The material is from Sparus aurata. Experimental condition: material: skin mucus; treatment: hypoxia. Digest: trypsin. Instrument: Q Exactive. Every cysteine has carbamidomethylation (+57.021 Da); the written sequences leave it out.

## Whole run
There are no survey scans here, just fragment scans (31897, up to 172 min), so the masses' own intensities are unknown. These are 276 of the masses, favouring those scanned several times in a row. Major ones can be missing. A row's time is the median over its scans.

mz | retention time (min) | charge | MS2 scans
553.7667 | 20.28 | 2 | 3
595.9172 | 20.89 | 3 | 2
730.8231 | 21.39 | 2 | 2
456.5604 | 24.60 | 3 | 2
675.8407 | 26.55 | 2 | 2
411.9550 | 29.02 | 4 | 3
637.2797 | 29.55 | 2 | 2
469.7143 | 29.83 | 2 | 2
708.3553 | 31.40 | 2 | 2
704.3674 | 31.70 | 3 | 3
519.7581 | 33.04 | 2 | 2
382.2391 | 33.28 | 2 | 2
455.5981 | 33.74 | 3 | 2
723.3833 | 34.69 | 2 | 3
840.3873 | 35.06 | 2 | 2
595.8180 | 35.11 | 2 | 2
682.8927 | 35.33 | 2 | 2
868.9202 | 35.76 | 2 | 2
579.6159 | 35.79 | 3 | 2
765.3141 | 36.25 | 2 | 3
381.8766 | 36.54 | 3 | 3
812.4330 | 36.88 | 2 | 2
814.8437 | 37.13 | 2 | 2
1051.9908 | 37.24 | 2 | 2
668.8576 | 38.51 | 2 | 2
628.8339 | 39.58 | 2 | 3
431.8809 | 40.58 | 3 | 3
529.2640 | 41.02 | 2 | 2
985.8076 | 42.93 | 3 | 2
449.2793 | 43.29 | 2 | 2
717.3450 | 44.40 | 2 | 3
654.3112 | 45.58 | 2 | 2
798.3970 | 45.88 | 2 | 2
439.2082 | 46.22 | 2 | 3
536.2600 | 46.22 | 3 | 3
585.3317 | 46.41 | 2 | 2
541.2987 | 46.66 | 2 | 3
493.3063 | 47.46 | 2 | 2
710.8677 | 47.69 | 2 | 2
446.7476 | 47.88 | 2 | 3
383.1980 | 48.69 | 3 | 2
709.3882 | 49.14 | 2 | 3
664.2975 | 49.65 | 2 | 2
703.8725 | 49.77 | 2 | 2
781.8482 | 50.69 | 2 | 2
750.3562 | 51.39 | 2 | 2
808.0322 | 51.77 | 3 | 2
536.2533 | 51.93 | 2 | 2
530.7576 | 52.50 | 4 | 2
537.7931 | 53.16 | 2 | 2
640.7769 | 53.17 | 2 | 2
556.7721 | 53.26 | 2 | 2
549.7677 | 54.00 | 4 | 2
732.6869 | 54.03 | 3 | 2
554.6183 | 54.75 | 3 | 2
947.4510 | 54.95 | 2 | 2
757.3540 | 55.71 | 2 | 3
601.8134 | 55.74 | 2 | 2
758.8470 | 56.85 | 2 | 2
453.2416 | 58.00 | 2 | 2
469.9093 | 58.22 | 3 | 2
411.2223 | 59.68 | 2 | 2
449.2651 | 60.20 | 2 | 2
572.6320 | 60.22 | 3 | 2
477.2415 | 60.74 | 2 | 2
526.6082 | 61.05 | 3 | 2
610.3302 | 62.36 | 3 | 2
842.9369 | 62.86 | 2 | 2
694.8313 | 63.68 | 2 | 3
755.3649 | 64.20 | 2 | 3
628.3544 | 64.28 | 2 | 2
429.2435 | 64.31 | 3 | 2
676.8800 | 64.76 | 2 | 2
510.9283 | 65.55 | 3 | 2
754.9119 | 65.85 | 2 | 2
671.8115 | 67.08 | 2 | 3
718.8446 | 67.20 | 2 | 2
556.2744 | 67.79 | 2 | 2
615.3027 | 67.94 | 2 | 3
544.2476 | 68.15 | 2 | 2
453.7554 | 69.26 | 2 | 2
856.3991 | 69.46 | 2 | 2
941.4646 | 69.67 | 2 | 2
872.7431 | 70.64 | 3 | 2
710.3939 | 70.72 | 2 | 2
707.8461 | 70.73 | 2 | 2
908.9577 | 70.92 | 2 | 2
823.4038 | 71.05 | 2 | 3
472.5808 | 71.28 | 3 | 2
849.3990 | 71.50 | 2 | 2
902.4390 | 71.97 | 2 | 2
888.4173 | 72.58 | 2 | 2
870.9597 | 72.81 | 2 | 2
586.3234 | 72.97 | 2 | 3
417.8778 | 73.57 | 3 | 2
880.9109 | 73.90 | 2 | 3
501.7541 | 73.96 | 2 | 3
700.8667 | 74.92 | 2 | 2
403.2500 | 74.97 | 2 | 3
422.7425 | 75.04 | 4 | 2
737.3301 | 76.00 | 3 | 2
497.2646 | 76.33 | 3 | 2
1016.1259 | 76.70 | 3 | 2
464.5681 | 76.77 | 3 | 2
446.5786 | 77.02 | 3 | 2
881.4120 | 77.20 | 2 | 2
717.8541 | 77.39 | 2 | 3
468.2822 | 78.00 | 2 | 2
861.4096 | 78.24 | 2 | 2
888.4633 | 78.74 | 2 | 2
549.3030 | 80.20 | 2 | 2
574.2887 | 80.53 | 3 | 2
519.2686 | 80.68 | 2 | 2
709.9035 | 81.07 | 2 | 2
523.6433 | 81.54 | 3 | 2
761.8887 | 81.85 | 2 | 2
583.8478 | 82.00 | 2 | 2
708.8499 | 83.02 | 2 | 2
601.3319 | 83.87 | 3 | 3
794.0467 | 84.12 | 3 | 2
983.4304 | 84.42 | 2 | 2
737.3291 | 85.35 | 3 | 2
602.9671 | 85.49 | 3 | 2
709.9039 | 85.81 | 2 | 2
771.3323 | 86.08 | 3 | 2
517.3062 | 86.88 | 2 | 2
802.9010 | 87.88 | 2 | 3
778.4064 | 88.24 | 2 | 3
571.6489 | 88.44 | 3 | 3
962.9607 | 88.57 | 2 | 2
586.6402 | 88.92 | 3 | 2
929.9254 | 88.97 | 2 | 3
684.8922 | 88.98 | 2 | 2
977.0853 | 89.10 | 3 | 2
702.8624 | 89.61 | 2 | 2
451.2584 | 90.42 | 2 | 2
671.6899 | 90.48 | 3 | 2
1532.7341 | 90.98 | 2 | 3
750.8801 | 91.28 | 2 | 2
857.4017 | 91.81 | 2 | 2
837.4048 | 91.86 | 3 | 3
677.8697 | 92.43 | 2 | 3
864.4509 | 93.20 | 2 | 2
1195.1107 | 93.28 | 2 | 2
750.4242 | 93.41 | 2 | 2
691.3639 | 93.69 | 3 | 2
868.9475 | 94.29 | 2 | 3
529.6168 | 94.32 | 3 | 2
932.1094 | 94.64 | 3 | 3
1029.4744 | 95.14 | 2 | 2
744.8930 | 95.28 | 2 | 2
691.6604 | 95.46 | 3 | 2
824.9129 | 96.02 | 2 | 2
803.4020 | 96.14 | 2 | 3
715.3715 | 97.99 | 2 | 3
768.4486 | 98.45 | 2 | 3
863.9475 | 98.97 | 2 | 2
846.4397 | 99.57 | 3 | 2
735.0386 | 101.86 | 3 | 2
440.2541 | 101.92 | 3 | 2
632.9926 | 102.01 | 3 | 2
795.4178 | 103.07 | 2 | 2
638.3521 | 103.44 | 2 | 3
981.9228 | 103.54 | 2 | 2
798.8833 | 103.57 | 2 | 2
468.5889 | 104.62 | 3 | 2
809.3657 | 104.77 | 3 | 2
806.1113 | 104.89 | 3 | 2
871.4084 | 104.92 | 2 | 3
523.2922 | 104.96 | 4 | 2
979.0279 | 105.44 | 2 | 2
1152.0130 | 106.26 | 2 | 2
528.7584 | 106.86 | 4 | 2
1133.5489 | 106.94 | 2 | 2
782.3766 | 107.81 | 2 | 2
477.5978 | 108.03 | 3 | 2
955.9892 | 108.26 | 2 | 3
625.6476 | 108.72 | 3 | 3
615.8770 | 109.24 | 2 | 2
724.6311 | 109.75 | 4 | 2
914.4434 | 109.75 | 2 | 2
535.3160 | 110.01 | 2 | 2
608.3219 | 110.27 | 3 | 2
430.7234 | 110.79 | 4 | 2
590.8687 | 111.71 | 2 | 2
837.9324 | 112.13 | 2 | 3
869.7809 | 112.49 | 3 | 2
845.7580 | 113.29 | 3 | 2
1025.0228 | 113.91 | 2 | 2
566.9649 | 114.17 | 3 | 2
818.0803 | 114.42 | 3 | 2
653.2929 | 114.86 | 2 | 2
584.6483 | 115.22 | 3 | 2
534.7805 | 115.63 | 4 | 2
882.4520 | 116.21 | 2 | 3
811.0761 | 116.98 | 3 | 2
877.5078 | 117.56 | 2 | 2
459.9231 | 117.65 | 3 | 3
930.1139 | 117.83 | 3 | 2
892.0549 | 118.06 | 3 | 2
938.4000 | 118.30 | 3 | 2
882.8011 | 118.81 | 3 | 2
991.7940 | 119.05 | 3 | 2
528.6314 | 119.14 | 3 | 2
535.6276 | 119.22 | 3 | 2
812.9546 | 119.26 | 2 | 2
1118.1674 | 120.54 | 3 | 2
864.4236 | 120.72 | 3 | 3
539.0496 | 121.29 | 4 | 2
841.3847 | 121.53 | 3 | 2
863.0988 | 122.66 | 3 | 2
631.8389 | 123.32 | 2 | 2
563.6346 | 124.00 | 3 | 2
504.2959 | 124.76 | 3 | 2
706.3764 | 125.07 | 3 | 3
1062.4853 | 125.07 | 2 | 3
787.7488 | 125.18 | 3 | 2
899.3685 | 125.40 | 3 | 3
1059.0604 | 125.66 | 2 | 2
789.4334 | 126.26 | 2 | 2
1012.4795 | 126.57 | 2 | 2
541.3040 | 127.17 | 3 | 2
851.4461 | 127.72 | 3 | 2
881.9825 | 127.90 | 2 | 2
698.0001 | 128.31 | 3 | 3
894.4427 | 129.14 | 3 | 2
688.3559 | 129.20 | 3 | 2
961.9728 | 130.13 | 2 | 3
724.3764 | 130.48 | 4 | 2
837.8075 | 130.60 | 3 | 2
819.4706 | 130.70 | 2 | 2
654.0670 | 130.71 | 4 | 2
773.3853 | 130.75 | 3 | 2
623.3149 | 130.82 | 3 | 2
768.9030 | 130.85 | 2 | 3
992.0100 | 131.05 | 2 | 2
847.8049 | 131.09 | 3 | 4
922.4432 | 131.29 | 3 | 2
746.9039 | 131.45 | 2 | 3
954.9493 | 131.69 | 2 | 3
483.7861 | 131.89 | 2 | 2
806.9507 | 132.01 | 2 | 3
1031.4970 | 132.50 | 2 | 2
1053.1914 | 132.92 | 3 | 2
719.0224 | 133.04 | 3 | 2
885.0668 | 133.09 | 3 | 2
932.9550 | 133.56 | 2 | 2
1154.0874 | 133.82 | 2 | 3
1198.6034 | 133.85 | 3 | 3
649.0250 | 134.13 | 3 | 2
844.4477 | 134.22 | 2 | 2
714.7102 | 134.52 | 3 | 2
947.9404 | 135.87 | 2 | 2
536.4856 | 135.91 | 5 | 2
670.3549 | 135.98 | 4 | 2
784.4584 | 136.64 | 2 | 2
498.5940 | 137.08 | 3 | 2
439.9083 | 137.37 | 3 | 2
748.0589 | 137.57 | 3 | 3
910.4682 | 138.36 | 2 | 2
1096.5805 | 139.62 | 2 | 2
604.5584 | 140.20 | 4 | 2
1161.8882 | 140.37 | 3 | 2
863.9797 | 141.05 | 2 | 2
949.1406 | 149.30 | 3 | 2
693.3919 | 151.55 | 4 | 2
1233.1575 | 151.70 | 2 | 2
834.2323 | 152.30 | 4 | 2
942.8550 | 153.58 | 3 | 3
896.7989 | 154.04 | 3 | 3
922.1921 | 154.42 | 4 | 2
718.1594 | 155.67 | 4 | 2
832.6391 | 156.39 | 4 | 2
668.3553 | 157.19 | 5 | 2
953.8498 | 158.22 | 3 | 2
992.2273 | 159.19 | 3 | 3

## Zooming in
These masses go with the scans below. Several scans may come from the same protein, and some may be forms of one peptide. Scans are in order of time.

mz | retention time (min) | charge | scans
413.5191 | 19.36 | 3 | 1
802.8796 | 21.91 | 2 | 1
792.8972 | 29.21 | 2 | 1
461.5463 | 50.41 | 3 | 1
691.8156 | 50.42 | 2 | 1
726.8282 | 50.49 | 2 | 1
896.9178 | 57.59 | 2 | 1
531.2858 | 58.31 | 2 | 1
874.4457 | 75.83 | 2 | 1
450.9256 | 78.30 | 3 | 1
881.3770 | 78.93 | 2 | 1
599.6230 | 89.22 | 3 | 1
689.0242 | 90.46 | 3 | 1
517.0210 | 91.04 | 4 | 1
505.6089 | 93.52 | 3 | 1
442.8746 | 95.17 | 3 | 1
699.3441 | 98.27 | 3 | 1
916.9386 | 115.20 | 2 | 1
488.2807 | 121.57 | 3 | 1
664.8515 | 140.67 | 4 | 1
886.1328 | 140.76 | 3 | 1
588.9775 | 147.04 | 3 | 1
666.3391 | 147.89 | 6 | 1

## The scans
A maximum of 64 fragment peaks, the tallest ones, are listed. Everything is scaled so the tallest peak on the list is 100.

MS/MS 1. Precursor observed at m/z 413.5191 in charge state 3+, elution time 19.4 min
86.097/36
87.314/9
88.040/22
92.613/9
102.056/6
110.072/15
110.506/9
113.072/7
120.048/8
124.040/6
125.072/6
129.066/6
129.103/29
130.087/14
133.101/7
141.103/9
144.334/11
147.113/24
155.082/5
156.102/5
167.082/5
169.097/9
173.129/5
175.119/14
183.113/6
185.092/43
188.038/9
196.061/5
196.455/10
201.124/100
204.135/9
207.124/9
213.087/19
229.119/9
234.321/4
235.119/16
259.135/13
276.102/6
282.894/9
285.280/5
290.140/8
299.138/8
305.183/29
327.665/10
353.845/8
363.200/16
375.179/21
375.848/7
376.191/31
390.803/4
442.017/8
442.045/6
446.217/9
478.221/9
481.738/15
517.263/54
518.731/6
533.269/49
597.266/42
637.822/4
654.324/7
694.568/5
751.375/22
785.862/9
Interpretation: DPAGM[Oxidation]PHPDTGK (prob. 0.99)
Protein: 3'-phosphoadenosine 5'-phosphosulfate synthase 1 (PAPSS1, A0A671WZ79)
Labelled peaks:
y5	517.263
a2	185.092
y7(2+)	376.191
y3	305.183
y1-H2O	129.103
y1	147.113
a1	88.040
y7	751.375
y11(3+)	375.179
b2	213.087
immonium H	110.072
y1-NH3	130.087
y5(2+)	259.135
y6(2+)	327.665
y9-CH4SO(2+)	446.217
y9(2+)	478.221
y2	204.135
y6	654.324
int AGM[Oxidation]	276.102

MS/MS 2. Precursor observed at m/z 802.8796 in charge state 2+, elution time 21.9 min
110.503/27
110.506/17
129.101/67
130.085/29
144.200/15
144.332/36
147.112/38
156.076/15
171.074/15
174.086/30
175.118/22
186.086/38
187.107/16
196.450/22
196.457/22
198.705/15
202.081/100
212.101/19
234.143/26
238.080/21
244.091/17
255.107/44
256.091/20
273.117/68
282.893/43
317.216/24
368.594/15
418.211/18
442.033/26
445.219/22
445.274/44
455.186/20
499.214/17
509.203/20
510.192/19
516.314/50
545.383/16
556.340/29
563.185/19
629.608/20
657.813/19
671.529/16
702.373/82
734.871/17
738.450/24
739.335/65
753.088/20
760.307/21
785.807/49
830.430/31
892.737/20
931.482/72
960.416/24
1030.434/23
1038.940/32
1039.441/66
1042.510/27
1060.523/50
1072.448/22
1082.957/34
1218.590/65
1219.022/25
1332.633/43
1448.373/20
Interpretation: NSANGTETQGEAGAGIK (prob. 0.99)
Protein: GC-rich sequence DNA-binding factor 2 (gcfc2, A0A671UZV8)
Labelled peaks:
b2	202.081
y8	702.373
y10	931.482
b3	273.117
y1-H2O	129.101
y13	1218.590
y11	1060.523
y6	516.314
y5	445.274
b3-H2O	255.107
y14	1332.633
int AN	186.086
y1	147.112
y9	830.430
a2	174.086
y1-NH3	130.085
y11-H2O	1042.510
y3	317.216
b3-NH3	256.091
y14-H2O(2+)	657.813

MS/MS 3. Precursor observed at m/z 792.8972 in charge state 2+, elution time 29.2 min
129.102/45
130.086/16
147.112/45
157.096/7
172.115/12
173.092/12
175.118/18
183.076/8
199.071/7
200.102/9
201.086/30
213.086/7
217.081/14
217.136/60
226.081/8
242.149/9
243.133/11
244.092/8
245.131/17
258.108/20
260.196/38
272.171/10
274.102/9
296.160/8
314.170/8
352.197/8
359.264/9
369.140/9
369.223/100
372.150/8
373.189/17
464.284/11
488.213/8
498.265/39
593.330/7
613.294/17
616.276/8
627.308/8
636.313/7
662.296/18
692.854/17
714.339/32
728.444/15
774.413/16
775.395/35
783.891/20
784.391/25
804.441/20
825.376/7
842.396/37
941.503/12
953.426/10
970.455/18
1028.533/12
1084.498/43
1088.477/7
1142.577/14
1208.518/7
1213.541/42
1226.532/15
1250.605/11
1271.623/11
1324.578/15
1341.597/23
Interpretation: EALENSHTNTEVLK (prob. 0.99)
Protein: Charged multivesicular body protein 4C (chmp4c, A0A671VSL0)
Labelled peaks:
y1-H2O	129.102
y1	147.112
y2	260.196
b2	201.086
parent-H2O(2+) M+1	784.391
y7	804.441
parent-H2O(2+)	783.891
y12(2+)	692.854
y1-NH3	130.086
b11	1226.532
y10	1142.577
a2	173.092
y9	1028.533
y8	941.503
y11	1271.623
y3	359.264
b3-H2O	296.160
b2-H2O	183.076
y11-H2O(2+)	627.308
b3	314.170
y11(2+)	636.313
b11-H2O	1208.518
Probably co-isolated: MLQENQQTDEPPR, 2+, precursor 793.37. Ions: y1 175.118, b2 245.131, y2 272.171, y3 369.223, b3 373.189, y4 498.265, y5 613.294, b5 616.276, y6 714.339, y7 842.396, y8 970.455, y9 1084.498, y10 1213.541, y11 1341.597

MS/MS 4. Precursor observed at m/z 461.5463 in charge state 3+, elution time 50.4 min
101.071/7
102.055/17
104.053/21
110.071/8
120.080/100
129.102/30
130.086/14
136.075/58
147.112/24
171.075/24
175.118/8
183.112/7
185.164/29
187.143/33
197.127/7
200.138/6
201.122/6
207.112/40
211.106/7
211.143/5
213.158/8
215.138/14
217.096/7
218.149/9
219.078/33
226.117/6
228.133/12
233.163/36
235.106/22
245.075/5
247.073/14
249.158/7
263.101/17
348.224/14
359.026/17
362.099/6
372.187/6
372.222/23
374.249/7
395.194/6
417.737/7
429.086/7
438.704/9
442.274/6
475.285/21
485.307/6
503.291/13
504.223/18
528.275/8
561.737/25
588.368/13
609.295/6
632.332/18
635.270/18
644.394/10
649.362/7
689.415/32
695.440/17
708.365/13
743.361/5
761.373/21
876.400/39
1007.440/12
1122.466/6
Interpretation: LFDMDEEERAK (prob. 0.99)
Protein: Obg-like ATPase 1 (LOC115597645, A0A671YQK5)
Labelled peaks:
immonium F	120.080
y7	876.400
a2	233.163
y1-H2O	129.102
y9(2+)	561.737
y1	147.112
immonium M	104.053
y6	761.373
y8(2+)	504.223
y10(2+)	635.270
y5	632.332
immonium E	102.055
y1-NH3	130.086
y4	503.291
y8	1007.440
y7(2+)	438.704
y2	218.149
y3	374.249
y2-H2O	200.138
int DMD	362.099
y9	1122.466
y2-NH3	201.122
y6-H2O(2+)	372.187
y6-H2O	743.361

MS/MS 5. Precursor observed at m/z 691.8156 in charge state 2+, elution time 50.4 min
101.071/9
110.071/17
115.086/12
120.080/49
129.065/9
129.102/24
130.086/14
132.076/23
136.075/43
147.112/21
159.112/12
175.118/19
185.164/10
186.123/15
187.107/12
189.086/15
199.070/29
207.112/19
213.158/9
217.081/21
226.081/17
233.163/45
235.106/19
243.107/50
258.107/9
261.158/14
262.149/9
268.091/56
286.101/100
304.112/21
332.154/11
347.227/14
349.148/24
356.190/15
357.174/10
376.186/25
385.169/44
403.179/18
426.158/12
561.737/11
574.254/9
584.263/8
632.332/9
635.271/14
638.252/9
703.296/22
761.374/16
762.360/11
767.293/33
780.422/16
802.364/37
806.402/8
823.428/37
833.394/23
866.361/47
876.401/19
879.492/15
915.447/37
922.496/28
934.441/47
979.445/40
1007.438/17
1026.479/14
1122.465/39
Same neutral mass as scan 4, in a different charge state and at about the same time. The peaks in common include that scan's y1, y5, y6, y7, y8, y9, y9(2+) and y10(2+).
Interpretation: LFDMDEEERAK (prob. 0.99)
Protein: Obg-like ATPase 1 (LOC115597645, A0A671YQK5)
Labelled peaks:
immonium F	120.080
a2	233.163
y9	1122.465
b3	376.186
y1-H2O	129.102
y1	147.112
y7	876.401
y8	1007.438
y6	761.374
y1-NH3	130.086
b2	261.158
y10(2+)	635.271
y9(2+)	561.737
y5	632.332

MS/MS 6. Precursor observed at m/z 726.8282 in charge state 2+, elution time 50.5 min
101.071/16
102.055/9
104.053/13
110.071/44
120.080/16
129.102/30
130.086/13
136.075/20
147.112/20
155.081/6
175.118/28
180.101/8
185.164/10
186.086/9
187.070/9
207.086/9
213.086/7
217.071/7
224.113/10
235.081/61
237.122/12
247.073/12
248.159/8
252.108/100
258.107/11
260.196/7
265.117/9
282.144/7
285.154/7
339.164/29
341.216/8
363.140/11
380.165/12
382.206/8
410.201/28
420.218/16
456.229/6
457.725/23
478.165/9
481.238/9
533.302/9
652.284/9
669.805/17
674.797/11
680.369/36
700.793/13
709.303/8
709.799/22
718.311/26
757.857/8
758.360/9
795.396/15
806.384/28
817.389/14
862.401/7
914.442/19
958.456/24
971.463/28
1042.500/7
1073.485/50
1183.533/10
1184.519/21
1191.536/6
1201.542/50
Interpretation: NHQDYDFISGTR (prob. 0.99)
Protein: 3'-phosphoadenosine 5'-phosphosulfate synthase 1 (PAPSS1, A0A671WZ79)
Labelled peaks:
b2	252.108
b2-NH3	235.081
y9	1073.485
y10	1201.542
immonium H	110.071
y6	680.369
y1	175.118
parent-NH3(2+)	718.311
y8	958.456
y10-NH3	1184.519
immonium Y	136.075
y11(2+)	669.805
immonium Q	101.071
y4	420.218
immonium F	120.080
y7	795.396
b3	380.165
b3-NH3	363.140
y10-H2O	1183.533
a2	224.113
y5	533.302
b4-NH3	478.165

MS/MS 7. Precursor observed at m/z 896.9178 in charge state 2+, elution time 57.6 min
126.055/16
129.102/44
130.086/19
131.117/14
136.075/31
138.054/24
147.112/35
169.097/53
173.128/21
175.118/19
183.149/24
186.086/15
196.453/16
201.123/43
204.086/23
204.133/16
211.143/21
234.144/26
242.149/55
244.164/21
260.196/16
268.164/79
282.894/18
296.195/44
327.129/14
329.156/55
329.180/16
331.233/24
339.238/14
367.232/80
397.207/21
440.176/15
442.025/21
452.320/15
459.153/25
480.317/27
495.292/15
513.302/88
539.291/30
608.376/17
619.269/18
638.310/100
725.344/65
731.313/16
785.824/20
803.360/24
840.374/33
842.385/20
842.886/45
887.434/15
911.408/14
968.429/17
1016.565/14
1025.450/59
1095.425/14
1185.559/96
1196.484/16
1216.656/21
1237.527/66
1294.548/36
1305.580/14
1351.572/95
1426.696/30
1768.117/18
Interpretation: LSLQGGPDGGADSPGSYSK (prob. 0.99)
Protein: Forkhead box O1 a (FOXO1, A0A671UKY5)
Labelled peaks:
y6	638.310
y15	1351.572
y13	1237.527
y7	725.344
y11	1025.450
b3-H2O	296.195
y1-H2O	129.102
b2	201.123
y14	1294.548
y1	147.112
y8	840.374
immonium Y	136.075
y2	234.144
y3	397.207
a2	173.128
y1-NH3	130.086
y13(2+)	619.269
y10	968.429
int SLQ	329.180
y16-H2O(2+)	731.313
int GGA	186.086
int GGPD	327.129
y9	911.408

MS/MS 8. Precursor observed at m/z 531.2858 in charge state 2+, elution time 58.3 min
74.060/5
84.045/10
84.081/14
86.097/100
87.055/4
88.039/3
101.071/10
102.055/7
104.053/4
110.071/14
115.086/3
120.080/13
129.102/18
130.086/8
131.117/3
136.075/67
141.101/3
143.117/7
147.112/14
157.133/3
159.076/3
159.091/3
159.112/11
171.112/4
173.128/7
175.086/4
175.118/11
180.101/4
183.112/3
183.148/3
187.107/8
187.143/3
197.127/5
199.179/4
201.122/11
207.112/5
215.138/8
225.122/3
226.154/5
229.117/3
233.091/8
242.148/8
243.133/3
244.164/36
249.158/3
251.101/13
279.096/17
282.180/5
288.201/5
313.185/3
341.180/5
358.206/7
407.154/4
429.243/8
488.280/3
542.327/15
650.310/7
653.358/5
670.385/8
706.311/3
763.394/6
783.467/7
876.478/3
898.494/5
Interpretation: YDLQLANPK (prob. 0.99)
Protein: Pre-mRNA-processing-splicing factor 8 (PRPF8, A0A671XKY5)
Labelled peaks:
immonium L/I	86.097
immonium Y	136.075
y2	244.164
y1-H2O	129.102
b2	279.096
y5	542.327
immonium K-NH3	84.081
y1	147.112
a2	251.101
int DL-CO	201.122
immonium Q	101.071
immonium Q-NH3	84.045
int LQ	242.148
y6	670.385
y1-NH3	130.086
y4	429.243
y3	358.206
y7	783.467
y2-H2O	226.154
y6-NH3	653.358
y3-NH3	341.180
y8	898.494
immonium N	87.055
immonium D	88.039
int DL	229.117
int QLA	313.185

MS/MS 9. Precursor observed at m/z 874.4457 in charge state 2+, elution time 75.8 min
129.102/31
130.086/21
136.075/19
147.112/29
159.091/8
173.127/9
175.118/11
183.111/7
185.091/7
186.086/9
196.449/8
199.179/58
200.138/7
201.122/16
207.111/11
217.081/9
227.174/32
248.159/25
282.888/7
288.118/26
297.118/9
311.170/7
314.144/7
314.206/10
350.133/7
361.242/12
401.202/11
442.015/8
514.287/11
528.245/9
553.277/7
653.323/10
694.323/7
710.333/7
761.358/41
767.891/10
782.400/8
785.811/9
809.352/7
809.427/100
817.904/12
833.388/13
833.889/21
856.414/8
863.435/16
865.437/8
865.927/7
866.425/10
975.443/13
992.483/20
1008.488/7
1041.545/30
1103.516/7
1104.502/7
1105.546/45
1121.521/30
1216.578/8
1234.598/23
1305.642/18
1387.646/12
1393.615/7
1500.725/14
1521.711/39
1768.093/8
Interpretation: IISEALEEGRCELTK (prob. 0.99)
Protein: B30.2/SPRY domain-containing protein (LOC115567153, A0A671VPC9)
Labelled peaks:
a2	199.179
y13(2+)	761.358
y13	1521.711
b2	227.174
y1-H2O	129.102
y9	1121.521
y1	147.112
int SEA	288.118
y2	248.159
y10	1234.598
y1-NH3	130.086
y8	992.483
y11	1305.642
y7	863.435
int IS	201.122
b13	1500.725
y8-NH3	975.443
y3	361.242
b12	1387.646
y14(2+)	817.904
int ISEA	401.202
b5	514.287
parent-NH3(2+) M+1	866.425
y11(2+)	653.323
b3	314.206
int SE	217.081
int IS-CO	173.127
parent-H2O(2+)	865.437
y9-H2O	1103.516
parent-NH3(2+)	865.927
y9-NH3	1104.502
b12(2+)	694.323
int IS-H2O	183.111

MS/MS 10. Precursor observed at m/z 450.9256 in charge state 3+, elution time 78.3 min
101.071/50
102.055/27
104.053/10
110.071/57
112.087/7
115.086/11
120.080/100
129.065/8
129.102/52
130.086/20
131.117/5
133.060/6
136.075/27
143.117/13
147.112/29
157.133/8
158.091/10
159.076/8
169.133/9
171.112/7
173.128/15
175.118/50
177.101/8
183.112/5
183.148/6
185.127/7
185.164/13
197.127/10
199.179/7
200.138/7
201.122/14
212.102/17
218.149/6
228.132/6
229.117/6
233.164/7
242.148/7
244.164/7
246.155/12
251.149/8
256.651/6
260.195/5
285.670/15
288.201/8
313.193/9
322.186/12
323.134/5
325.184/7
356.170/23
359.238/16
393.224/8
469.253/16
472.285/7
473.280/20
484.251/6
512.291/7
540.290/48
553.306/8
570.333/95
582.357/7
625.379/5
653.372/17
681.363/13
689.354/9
Interpretation: FAHLAIQPNLAR (prob. 0.99)
Protein: Myeloid-specific peroxidase (mpx, A0A671YI18)
Labelled peaks:
immonium F	120.080
y5	570.333
immonium H	110.071
y1	175.118
immonium Q	101.071
b5	540.290
b3	356.170
y4	473.280
b6	653.372
int PN	212.102
b4	469.253
y3	359.238
y5(2+)	285.670
y6-NH3	681.363
int AHL	322.186
y2	246.155
y1-NH3	158.091
b10(2+)	553.306
int HL	251.149
int LA-CO	157.133
int AHLA	393.224
a5	512.291
int IQ	242.148
immonium R-NH3	112.087
int NL-CO	200.138
int LA	185.127
int PNL	325.184
int NL	228.132
a6	625.379

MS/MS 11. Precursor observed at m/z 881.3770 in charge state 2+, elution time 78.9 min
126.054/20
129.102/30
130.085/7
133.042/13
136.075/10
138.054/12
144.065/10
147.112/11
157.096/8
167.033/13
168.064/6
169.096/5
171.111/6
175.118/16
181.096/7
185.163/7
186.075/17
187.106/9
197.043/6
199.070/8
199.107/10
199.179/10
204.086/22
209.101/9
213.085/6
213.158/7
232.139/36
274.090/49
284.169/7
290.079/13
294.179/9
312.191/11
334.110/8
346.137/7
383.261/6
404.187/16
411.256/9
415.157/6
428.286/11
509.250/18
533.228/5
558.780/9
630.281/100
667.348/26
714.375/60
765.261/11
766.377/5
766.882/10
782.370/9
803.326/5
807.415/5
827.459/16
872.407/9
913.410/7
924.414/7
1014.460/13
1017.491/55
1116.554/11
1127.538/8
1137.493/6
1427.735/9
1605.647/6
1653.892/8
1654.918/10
Interpretation: [Gln->pyro-Glu]-QYACELTMDPNTAHK (prob. 0.90)
Protein: B30.2/SPRY domain-containing protein (LOC115567153, A0A671VPC9)
Labelled peaks:
y1-H2O	129.102
y6	667.348
y9	1014.460
immonium C(cam)	133.042
y1	147.112
immonium Y	136.075
y7	782.370
y10	1127.538
b3	346.137
y1-NH3	130.085
y8	913.410
y2	284.169

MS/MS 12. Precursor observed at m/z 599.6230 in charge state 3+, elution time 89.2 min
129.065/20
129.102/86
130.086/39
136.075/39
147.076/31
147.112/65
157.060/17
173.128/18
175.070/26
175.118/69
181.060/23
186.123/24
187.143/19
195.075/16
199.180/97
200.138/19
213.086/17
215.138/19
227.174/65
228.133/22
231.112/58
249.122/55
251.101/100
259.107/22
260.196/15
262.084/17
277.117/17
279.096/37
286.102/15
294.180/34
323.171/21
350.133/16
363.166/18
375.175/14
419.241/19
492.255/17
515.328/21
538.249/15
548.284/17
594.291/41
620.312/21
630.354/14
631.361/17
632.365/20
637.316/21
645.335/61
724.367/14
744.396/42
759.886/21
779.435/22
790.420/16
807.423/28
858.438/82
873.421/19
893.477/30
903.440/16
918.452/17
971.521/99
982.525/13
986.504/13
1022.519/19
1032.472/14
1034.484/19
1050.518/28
Interpretation: DYAFIHFEERDGAVK (prob. 0.90)
Protein: Synaptotagmin binding, cytoplasmic RNA interacting protein, like (SYNCRIP, A0A671YXQ6)
Labelled peaks:
a2	251.101
y1-H2O	129.102
y1	147.112
y10(2+)	594.291
immonium Y	136.075
y1-NH3	130.086
b2	279.096
y9	1050.518
int GAV	228.133
y13(2+)	759.886
b3	350.133
y12(2+)	724.367

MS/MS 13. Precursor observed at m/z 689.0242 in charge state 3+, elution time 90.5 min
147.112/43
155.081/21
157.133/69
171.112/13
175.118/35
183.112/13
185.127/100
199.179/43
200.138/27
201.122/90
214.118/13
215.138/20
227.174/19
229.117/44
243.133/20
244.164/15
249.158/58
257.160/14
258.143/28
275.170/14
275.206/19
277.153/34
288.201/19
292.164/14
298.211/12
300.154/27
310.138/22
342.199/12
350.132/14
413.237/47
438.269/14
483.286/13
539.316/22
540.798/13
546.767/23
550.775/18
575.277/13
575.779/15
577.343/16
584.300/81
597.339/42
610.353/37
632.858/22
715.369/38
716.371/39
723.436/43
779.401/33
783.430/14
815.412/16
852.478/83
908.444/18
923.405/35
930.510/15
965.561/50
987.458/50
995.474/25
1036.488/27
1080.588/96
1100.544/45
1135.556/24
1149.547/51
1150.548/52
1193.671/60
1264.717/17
Interpretation: DLEGEHIEIVFAKPPDQK (prob. 0.90)
Protein: Synaptotagmin binding, cytoplasmic RNA interacting protein, like (SYNCRIP, A0A671YXQ6)
Labelled peaks:
a2	201.122
y5	584.300
b2	229.117
y1	147.112
b8	923.405
y2-NH3	258.143
b9	1036.488
b10	1135.556
y7	783.430
y2-H2O	257.160
y2	275.170
Probably co-isolated: LALDIEIATYKK, 2+, precursor 689.40. Ions: b2 185.127, y2 275.206, b3 298.211, b4 413.237, y3 438.269, y4 539.316, y5 610.353, y6 723.436, y7 852.478, y8 965.561, y9 1080.588, y10 1193.671

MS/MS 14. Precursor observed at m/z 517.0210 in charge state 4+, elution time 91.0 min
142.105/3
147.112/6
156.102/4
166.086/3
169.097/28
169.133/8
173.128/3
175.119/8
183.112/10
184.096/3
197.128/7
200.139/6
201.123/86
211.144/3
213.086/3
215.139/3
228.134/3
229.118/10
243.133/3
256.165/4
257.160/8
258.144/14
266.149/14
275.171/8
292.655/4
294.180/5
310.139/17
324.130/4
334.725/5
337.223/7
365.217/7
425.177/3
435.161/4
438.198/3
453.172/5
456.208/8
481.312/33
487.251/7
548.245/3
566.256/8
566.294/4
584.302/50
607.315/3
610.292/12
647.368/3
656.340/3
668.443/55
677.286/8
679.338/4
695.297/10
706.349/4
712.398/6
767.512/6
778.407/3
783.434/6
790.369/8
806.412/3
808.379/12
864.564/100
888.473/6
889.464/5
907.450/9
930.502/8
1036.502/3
The same neutral mass as scan 13, in a different charge state. Recurring here: that scan's b2, y1, y2, y5 and y7.
Interpretation: DLEGEHIEIVFAKPPDQK (prob. 0.99)
Protein: Synaptotagmin binding, cytoplasmic RNA interacting protein, like (SYNCRIP, A0A671YXQ6)
Labelled peaks:
a2	201.123
y5	584.302
int PPD	310.139
y2-NH3	258.144
b2	229.118
y2	275.171
y2-H2O	257.160
y8	930.502
y4	487.251
y7	783.434
y1	147.112
y6	712.398
int EGEH	453.172
y5(2+)	292.655
y5-H2O	566.294
int GEH	324.130
int PPDQ	438.198

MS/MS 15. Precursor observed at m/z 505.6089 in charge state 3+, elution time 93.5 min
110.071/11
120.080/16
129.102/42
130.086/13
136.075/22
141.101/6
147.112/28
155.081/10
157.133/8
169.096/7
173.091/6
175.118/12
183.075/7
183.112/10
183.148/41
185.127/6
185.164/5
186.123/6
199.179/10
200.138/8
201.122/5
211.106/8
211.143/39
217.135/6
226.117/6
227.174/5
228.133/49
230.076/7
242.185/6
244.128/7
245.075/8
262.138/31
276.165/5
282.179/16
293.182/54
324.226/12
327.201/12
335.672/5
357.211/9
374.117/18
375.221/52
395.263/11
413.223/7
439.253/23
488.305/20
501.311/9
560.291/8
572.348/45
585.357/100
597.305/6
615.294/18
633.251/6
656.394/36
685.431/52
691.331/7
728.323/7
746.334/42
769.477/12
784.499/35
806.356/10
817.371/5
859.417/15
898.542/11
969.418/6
Interpretation: LKDEEMLAPILDK (prob. 0.99)
Protein: Obg-like ATPase 1 (LOC115597645, A0A671YQK5)
Labelled peaks:
y5	585.357
y5(2+)	293.182
y3	375.221
b6	746.334
y1-H2O	129.102
y6	656.394
y2	262.138
y1	147.112
int PILD	439.253
y4	488.305
b5	615.294
int DEE	374.117
int LAP	282.179
b7	859.417
y1-NH3	130.086
y7	769.477
int PIL	324.226
int LAPI	395.263
b3	357.211
b6-H2O	728.323
y2-H2O	244.128
b2	242.185

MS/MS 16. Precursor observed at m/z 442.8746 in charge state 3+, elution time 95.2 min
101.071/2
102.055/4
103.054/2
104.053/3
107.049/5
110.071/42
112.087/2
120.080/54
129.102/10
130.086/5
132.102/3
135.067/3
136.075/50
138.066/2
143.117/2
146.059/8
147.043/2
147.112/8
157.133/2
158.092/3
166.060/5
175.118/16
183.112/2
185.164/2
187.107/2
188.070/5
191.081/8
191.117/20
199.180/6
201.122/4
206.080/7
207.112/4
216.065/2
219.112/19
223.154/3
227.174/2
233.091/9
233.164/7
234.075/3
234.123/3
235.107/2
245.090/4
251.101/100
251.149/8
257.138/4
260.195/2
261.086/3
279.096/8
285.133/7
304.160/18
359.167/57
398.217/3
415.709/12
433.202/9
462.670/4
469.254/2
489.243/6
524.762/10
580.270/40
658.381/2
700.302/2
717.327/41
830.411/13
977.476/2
Compared with scan 12, this peptide measures about 470.25 Da lighter. Shared peaks include scan 12's b2. Shifted by that mass, divided by the ion's charge: that scan's y9 to 580.270 (y4 here), y10(2+) to 359.167 (y5(2+) here), y12(2+) to 489.243 (y7(2+) here), y13(2+) to 524.762 (y8(2+) here).
Interpretation: DYAFIHFEER (prob. 0.99)
Protein: Synaptotagmin binding, cytoplasmic RNA interacting protein, like (SYNCRIP, A0A671YXQ6)
Labelled peaks:
a2	251.101
y5(2+)	359.167
immonium F	120.080
immonium Y	136.075
immonium H	110.071
y5	717.327
y4	580.270
int AF-CO	191.117
int AF	219.112
y2	304.160
y1	175.118
y6	830.411
y6(2+)	415.709
y8(2+)	524.762
y3	433.202
b2	279.096
int IH	251.149
int HF	285.133
y7(2+)	489.243
immonium E	102.055
int YA-CO	207.112
int HF-CO	257.138
int FIH	398.217
b2-H2O	261.086
int IH-CO	223.154
y1-NH3	158.092
int AFIH	469.254
int YA	235.107
y7	977.476
y5-NH3	700.302
immonium R-NH3	112.087

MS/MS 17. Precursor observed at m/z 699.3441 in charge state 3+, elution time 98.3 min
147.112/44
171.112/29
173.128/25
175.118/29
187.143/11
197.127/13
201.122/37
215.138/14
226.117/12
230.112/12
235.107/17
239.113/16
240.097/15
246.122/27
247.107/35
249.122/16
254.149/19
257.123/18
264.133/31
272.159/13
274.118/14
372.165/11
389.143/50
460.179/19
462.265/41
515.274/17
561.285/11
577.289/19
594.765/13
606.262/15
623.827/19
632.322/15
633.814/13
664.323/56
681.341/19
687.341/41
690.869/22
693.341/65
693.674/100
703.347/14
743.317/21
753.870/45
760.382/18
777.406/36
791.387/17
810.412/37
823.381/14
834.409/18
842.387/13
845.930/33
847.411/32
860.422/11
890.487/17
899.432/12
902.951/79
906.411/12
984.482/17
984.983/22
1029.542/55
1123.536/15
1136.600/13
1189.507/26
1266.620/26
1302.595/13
Interpretation: QYNALTERDDILSDVTSR (prob. 0.99)
Protein: Cysteine protease (ATG4B, A0A671VPP5)
Labelled peaks:
parent-NH3(3+)	693.674
y16(2+)	902.951
parent-H2O(3+)	693.341
y6	664.323
b3-NH3	389.143
y13(2+)	753.870
y4	462.265
y14(2+)	810.412
int LS	201.122
y7	777.406
y15(2+)	845.930
a2	264.133
y1	175.118
b10-NH3	1189.507
int LS-CO	173.128
y17(2+) M+1	984.983
y5	577.289
b4-NH3	460.179
y8	890.487
y17(2+)	984.482
y12(2+)	703.347
int LT	215.138
b2-H2O	274.118
b10-H2O(2+)	594.765
int LT-H2O	197.127
b11-NH3	1302.595
int LT-CO	187.143
Probably co-isolated: GITVSLGHSVANLSQAEDAVK, 3+, precursor 699.37. Ions: y1 147.112, b2 171.112, b3 272.159, y5 561.285, y6 632.322, y7 760.382, y8 847.411, b12 1136.600

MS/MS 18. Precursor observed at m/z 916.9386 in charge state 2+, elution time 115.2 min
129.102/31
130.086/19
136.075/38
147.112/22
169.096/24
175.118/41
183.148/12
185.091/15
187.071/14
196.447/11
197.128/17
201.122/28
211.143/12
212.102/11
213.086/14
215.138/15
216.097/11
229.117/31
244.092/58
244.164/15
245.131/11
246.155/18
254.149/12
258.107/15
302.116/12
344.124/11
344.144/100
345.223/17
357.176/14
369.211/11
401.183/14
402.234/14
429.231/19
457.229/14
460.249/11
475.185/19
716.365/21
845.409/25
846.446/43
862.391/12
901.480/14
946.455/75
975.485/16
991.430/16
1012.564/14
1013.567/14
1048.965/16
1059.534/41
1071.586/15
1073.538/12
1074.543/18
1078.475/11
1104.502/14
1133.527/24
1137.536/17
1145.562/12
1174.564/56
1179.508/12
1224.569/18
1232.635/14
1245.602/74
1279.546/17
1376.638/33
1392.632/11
Interpretation: IDDLMADITEQQDVAR (prob. 0.99)
Protein: Charged multivesicular body protein 4C (chmp4c, A0A671VSL0)
Labelled peaks:
b3	344.144
y8	946.455
y11	1245.602
int QD	244.092
y10	1174.564
y9	1059.534
y1	175.118
y12	1376.638
b2	229.117
a2	201.122
y7	845.409
y6	716.365
a4	429.231
int DDLM	475.185
y2	246.155
y3	345.223
int IT-H2O	197.128
int IT	215.138
int EQ	258.107
int AD	187.071
b4	457.229
int QD-CO	216.097
int LM	245.131
y4	460.249

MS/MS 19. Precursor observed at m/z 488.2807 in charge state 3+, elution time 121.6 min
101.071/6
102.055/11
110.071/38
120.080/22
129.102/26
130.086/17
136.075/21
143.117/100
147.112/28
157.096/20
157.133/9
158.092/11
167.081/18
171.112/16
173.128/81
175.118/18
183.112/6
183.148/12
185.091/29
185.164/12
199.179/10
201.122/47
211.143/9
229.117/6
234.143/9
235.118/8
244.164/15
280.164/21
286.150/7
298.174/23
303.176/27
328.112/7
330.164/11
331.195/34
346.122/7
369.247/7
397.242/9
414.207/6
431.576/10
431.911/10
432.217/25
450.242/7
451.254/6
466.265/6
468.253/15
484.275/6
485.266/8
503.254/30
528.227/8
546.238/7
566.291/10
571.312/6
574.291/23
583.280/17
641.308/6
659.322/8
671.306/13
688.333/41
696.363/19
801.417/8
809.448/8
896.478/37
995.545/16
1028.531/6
Interpretation: GIPSLVSLLDHPSK (prob. 0.99)
Protein: Catenin delta 1 (CTNND1, A0A671UYA2)
Labelled peaks:
a2	143.117
immonium H	110.071
y8	896.478
y3	331.195
y1	147.112
y1-H2O	129.102
int IPS	298.174
int IPS-H2O	280.164
y3-H2O(2+)	157.096
y6	696.363
y5	583.280
y1-NH3	130.086
b2	171.112
y9	995.545
y4	468.253
y12(3+) M+1	431.911
y12(3+)	431.576
int PSLV	397.242
y2	234.143
y7	809.448
y4-H2O	450.242
int PSLVS	484.275
Probably co-isolated: SLETDLLNAAEQR, 3+, precursor 487.25. Ions: y1 175.118, b2 201.122, y2 303.176, b3 330.164, y3 432.217, y4 503.254, b5 546.238, y5 574.291, b6 659.322, y6 688.333, y7 801.417

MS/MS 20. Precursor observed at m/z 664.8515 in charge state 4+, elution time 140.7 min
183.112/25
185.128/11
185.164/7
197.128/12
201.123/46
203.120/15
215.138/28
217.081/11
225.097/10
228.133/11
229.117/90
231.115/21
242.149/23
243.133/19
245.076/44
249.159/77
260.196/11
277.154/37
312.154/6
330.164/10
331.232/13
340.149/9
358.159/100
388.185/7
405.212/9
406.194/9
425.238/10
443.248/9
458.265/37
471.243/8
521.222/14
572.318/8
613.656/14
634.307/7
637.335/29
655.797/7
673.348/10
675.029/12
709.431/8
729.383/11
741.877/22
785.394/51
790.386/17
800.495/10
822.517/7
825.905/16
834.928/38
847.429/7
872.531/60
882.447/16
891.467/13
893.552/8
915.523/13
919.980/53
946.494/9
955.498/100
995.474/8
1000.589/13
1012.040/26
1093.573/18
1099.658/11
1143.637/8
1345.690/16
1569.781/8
Interpretation: LDEIYIAGLVSHSDLDDRAIEALK (prob. 0.99)
Protein: Synaptotagmin binding, cytoplasmic RNA interacting protein, like (SYNCRIP, A0A671YXQ6)
Labelled peaks:
b3	358.159
y18(2+)	955.498
b2	229.117
int IY-CO	249.159
y17(2+)	919.980
y14(2+)	785.394
a2	201.123
int DE	245.076
y15(2+)	834.928
int IY	277.154
y8(2+)	458.265
y18(3+)	637.335
int EI-CO	215.138
y19(2+)	1012.040
int IAG	242.149
y13(2+)	741.877
int EI	243.133
y20(2+)	1093.573
y12	1345.690
int DEIY	521.222
y17(3+)	613.656
y16(2+)	891.467
y8	915.523
y3	331.232
y19(3+)	675.029
int IA	185.128
y2	260.196
y20(3+)	729.383
int DE-CO	217.081
a3	330.164
y12(2+)	673.348
y7	800.495
int SH	225.097
y4-NH3	443.248
b3-H2O	340.149
y18-H2O(2+)	946.494
int YIAG	405.212
int EIY	406.194
y14	1569.781
b4	471.243
y10	1143.637
y10(2+)	572.318
int EIY-H2O	388.185
b5	634.307

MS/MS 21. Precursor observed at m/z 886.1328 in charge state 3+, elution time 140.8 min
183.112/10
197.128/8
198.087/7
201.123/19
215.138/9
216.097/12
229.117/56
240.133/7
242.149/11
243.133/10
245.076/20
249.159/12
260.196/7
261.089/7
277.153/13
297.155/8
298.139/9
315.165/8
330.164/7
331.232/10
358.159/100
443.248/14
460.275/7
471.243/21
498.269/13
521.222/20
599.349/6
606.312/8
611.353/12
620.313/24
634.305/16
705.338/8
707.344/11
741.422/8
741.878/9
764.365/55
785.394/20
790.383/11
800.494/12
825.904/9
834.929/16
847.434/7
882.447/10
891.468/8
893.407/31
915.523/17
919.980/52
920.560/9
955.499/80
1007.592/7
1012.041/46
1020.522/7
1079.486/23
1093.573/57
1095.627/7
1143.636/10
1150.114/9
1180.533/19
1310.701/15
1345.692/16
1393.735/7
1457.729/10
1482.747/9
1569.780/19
Same neutral mass as scan 20, in a different charge state and at about the same time. Shared peaks include that scan's y14, y14(2+), y15(2+), y16(2+), y17(2+), y18(2+), y19(2+) and y20(2+).
Interpretation: LDEIYIAGLVSHSDLDDRAIEALK (prob. 0.99)
Protein: Synaptotagmin binding, cytoplasmic RNA interacting protein, like (SYNCRIP, A0A671YXQ6)
Labelled peaks:
b3	358.159
y18(2+)	955.499
y20(2+)	1093.573
b2	229.117
y17(2+)	919.980
y19(2+)	1012.041
b4	471.243
int DEIY	521.222
y14(2+)	785.394
int DE	245.076
a2	201.123
y14	1569.780
y8	915.523
y15(2+)	834.929
y12	1345.692
b5	634.305
y4-NH3	443.248
int IY	277.153
int IY-CO	249.159
y7	800.494
int IAG	242.149
y3	331.232
y10	1143.636
int EI	243.133
y13(2+)	741.878
int EI-CO	215.138
y21(2+)	1150.114
y13	1482.747
a5	606.312
y16(2+)	891.468
a3	330.164
y4	460.275
y2	260.196
Probably co-isolated: MELGNLYSPEACLTWEGSPYQGR, 3+, precursor 886.74. Ions: b2 261.089, y5 620.313, y6 707.344, y7 764.365, y8 893.407, y9 1079.486, y10 1180.533

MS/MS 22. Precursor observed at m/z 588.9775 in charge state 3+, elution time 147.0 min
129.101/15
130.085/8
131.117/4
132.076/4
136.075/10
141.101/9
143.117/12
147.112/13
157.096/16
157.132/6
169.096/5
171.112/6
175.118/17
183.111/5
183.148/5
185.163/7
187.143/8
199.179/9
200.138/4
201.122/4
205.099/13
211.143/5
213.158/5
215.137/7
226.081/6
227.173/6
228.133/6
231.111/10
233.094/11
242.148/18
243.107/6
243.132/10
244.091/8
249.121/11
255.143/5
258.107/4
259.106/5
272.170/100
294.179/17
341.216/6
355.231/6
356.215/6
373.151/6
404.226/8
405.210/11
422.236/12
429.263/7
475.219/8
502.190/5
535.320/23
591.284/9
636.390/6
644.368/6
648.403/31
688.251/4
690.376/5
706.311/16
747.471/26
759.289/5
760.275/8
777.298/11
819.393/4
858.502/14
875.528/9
Interpretation: EFNEEGALQVLLQFK (prob. 0.99)
Protein: Synaptotagmin binding, cytoplasmic RNA interacting protein, like (SYNCRIP, A0A671YXQ6)
Labelled peaks:
y5	648.403
y6	747.471
y4	535.320
int GAL	242.148
y2	294.179
y1-H2O	129.101
y7-NH3	858.502
y1	147.112
y3	422.236
a2	249.121
y3-NH3	405.210
b7	777.298
y7	875.528
y1-NH3	130.085
b7-NH3	760.275
y3-H2O	404.226
b3-H2O	373.151
int LLQ	355.231
int LQV	341.216
b4-H2O	502.190
b7-H2O	759.289
b2-H2O	259.106
int EGA	258.107
b6-H2O	688.251
Probably co-isolated: TMLELINQLDGFDPR, 3+, precursor 587.97. Ions: y1 175.118, b2 233.094, y2 272.170, b4 475.219, y5 591.284, y6 706.311, y7 819.393

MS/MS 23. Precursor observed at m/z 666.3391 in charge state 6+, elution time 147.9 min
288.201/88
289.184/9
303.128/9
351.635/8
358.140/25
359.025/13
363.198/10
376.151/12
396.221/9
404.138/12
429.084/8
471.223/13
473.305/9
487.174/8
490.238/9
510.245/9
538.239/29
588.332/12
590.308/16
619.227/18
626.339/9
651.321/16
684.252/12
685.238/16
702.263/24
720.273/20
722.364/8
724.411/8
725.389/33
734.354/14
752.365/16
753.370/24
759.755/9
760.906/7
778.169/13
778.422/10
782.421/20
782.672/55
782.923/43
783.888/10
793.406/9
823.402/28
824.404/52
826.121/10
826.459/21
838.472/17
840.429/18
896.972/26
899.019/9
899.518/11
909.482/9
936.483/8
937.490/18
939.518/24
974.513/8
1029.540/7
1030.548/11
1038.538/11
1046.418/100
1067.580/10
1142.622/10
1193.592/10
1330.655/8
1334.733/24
Interpretation: SQSSNDTFPTAMHIAAATEVHHVLLPGLQTLHDALAAK (prob. 0.90)
Protein: Fumarate hydratase, mitochondrial (FH, A0A671VNF3)
Labelled peaks:
y7	725.389
int PTAMH	538.239
y9	939.518
y13	1334.733
b7-H2O	702.263
y24(3+) M+1	826.459
b7	720.273
b6	619.227
y8	838.472
int PTAMHI	651.321
y6	588.332
int SSND	404.138
y17(2+) M+1	899.518
y7(2+)	363.198
y24(3+)	826.121
y10	1067.580
y5	473.305
y3	289.184
int PGLQ	396.221
y17(2+)	899.019
b3	303.128
y14(2+)	724.411
b5-NH3	487.174

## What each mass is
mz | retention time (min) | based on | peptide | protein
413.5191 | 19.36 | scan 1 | DPAGM[Oxidation]PHPDTGK | PAPSS1
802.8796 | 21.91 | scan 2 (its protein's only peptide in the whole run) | NSANGTETQGEAGAGIK | gcfc2 (rests on one peptide)
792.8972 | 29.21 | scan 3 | EALENSHTNTEVLK | chmp4c
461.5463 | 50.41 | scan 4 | LFDMDEEERAK | Obg-like ATPase 1 (A0A671YQK5)
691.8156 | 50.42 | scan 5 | LFDMDEEERAK | Obg-like ATPase 1 (A0A671YQK5)
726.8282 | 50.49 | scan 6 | NHQDYDFISGTR | PAPSS1
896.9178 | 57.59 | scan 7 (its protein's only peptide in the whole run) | LSLQGGPDGGADSPGSYSK | FOXO1 (rests on one peptide)
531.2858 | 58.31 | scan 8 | YDLQLANPK | PRPF8
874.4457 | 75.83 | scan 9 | IISEALEEGRCELTK | B30.2/SPRY domain-containing protein (A0A671VPC9)
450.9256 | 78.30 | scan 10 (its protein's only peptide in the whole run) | FAHLAIQPNLAR | mpx (rests on one peptide)
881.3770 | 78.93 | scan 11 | [Gln->pyro-Glu]-QYACELTMDPNTAHK | B30.2/SPRY domain-containing protein (A0A671VPC9)
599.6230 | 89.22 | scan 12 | DYAFIHFEERDGAVK | SYNCRIP
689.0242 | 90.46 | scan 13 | DLEGEHIEIVFAKPPDQK | SYNCRIP
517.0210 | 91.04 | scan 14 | DLEGEHIEIVFAKPPDQK | SYNCRIP
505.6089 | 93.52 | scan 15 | LKDEEMLAPILDK | Obg-like ATPase 1 (A0A671YQK5)
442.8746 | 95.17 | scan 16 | DYAFIHFEER | SYNCRIP
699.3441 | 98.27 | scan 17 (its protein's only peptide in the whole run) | QYNALTERDDILSDVTSR | ATG4B (rests on one peptide)
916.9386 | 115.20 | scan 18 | IDDLMADITEQQDVAR | chmp4c
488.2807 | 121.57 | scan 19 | GIPSLVSLLDHPSK | CTNND1
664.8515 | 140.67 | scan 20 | LDEIYIAGLVSHSDLDDRAIEALK | SYNCRIP
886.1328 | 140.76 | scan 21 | LDEIYIAGLVSHSDLDDRAIEALK | SYNCRIP
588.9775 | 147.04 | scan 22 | EFNEEGALQVLLQFK | SYNCRIP
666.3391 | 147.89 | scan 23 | SQSSNDTFPTAMHIAAATEVHHVLLPGLQTLHDALAAK | Fumarate hydratase, mitochondrial (A0A671VNF3)

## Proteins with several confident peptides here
- Scans 1 and 6: 2 peptides of 3'-phosphoadenosine 5'-phosphosulfate synthase 1 (PAPSS1, A0A671WZ79). These scans cover residues 523-534 and 579-590 of its 624 residues.
- Scans 3 and 18: 2 peptides of Charged multivesicular body protein 4C (chmp4c, A0A671VSL0). These scans cover residues 107-120 and 141-156 of its 235 residues.
- Scans 4, 5 and 15: 2 peptides of Obg-like ATPase 1 (LOC115597645, A0A671YQK5). These scans cover residues 153-165 and 270-280 of its 396 residues.
- Scans 9 and 11: 2 peptides of B30.2/SPRY domain-containing protein (LOC115567153, A0A671VPC9). These scans cover residues 914-928 and 945-959 of its 1125 residues.
- Scans 12, 13, 14, 16, 20, 21 and 22: 5 peptides of Synaptotagmin binding, cytoplasmic RNA interacting protein, like (SYNCRIP, A0A671YXQ6). These scans cover residues 70-108, 399-413 and 422-439 of its 572 residues.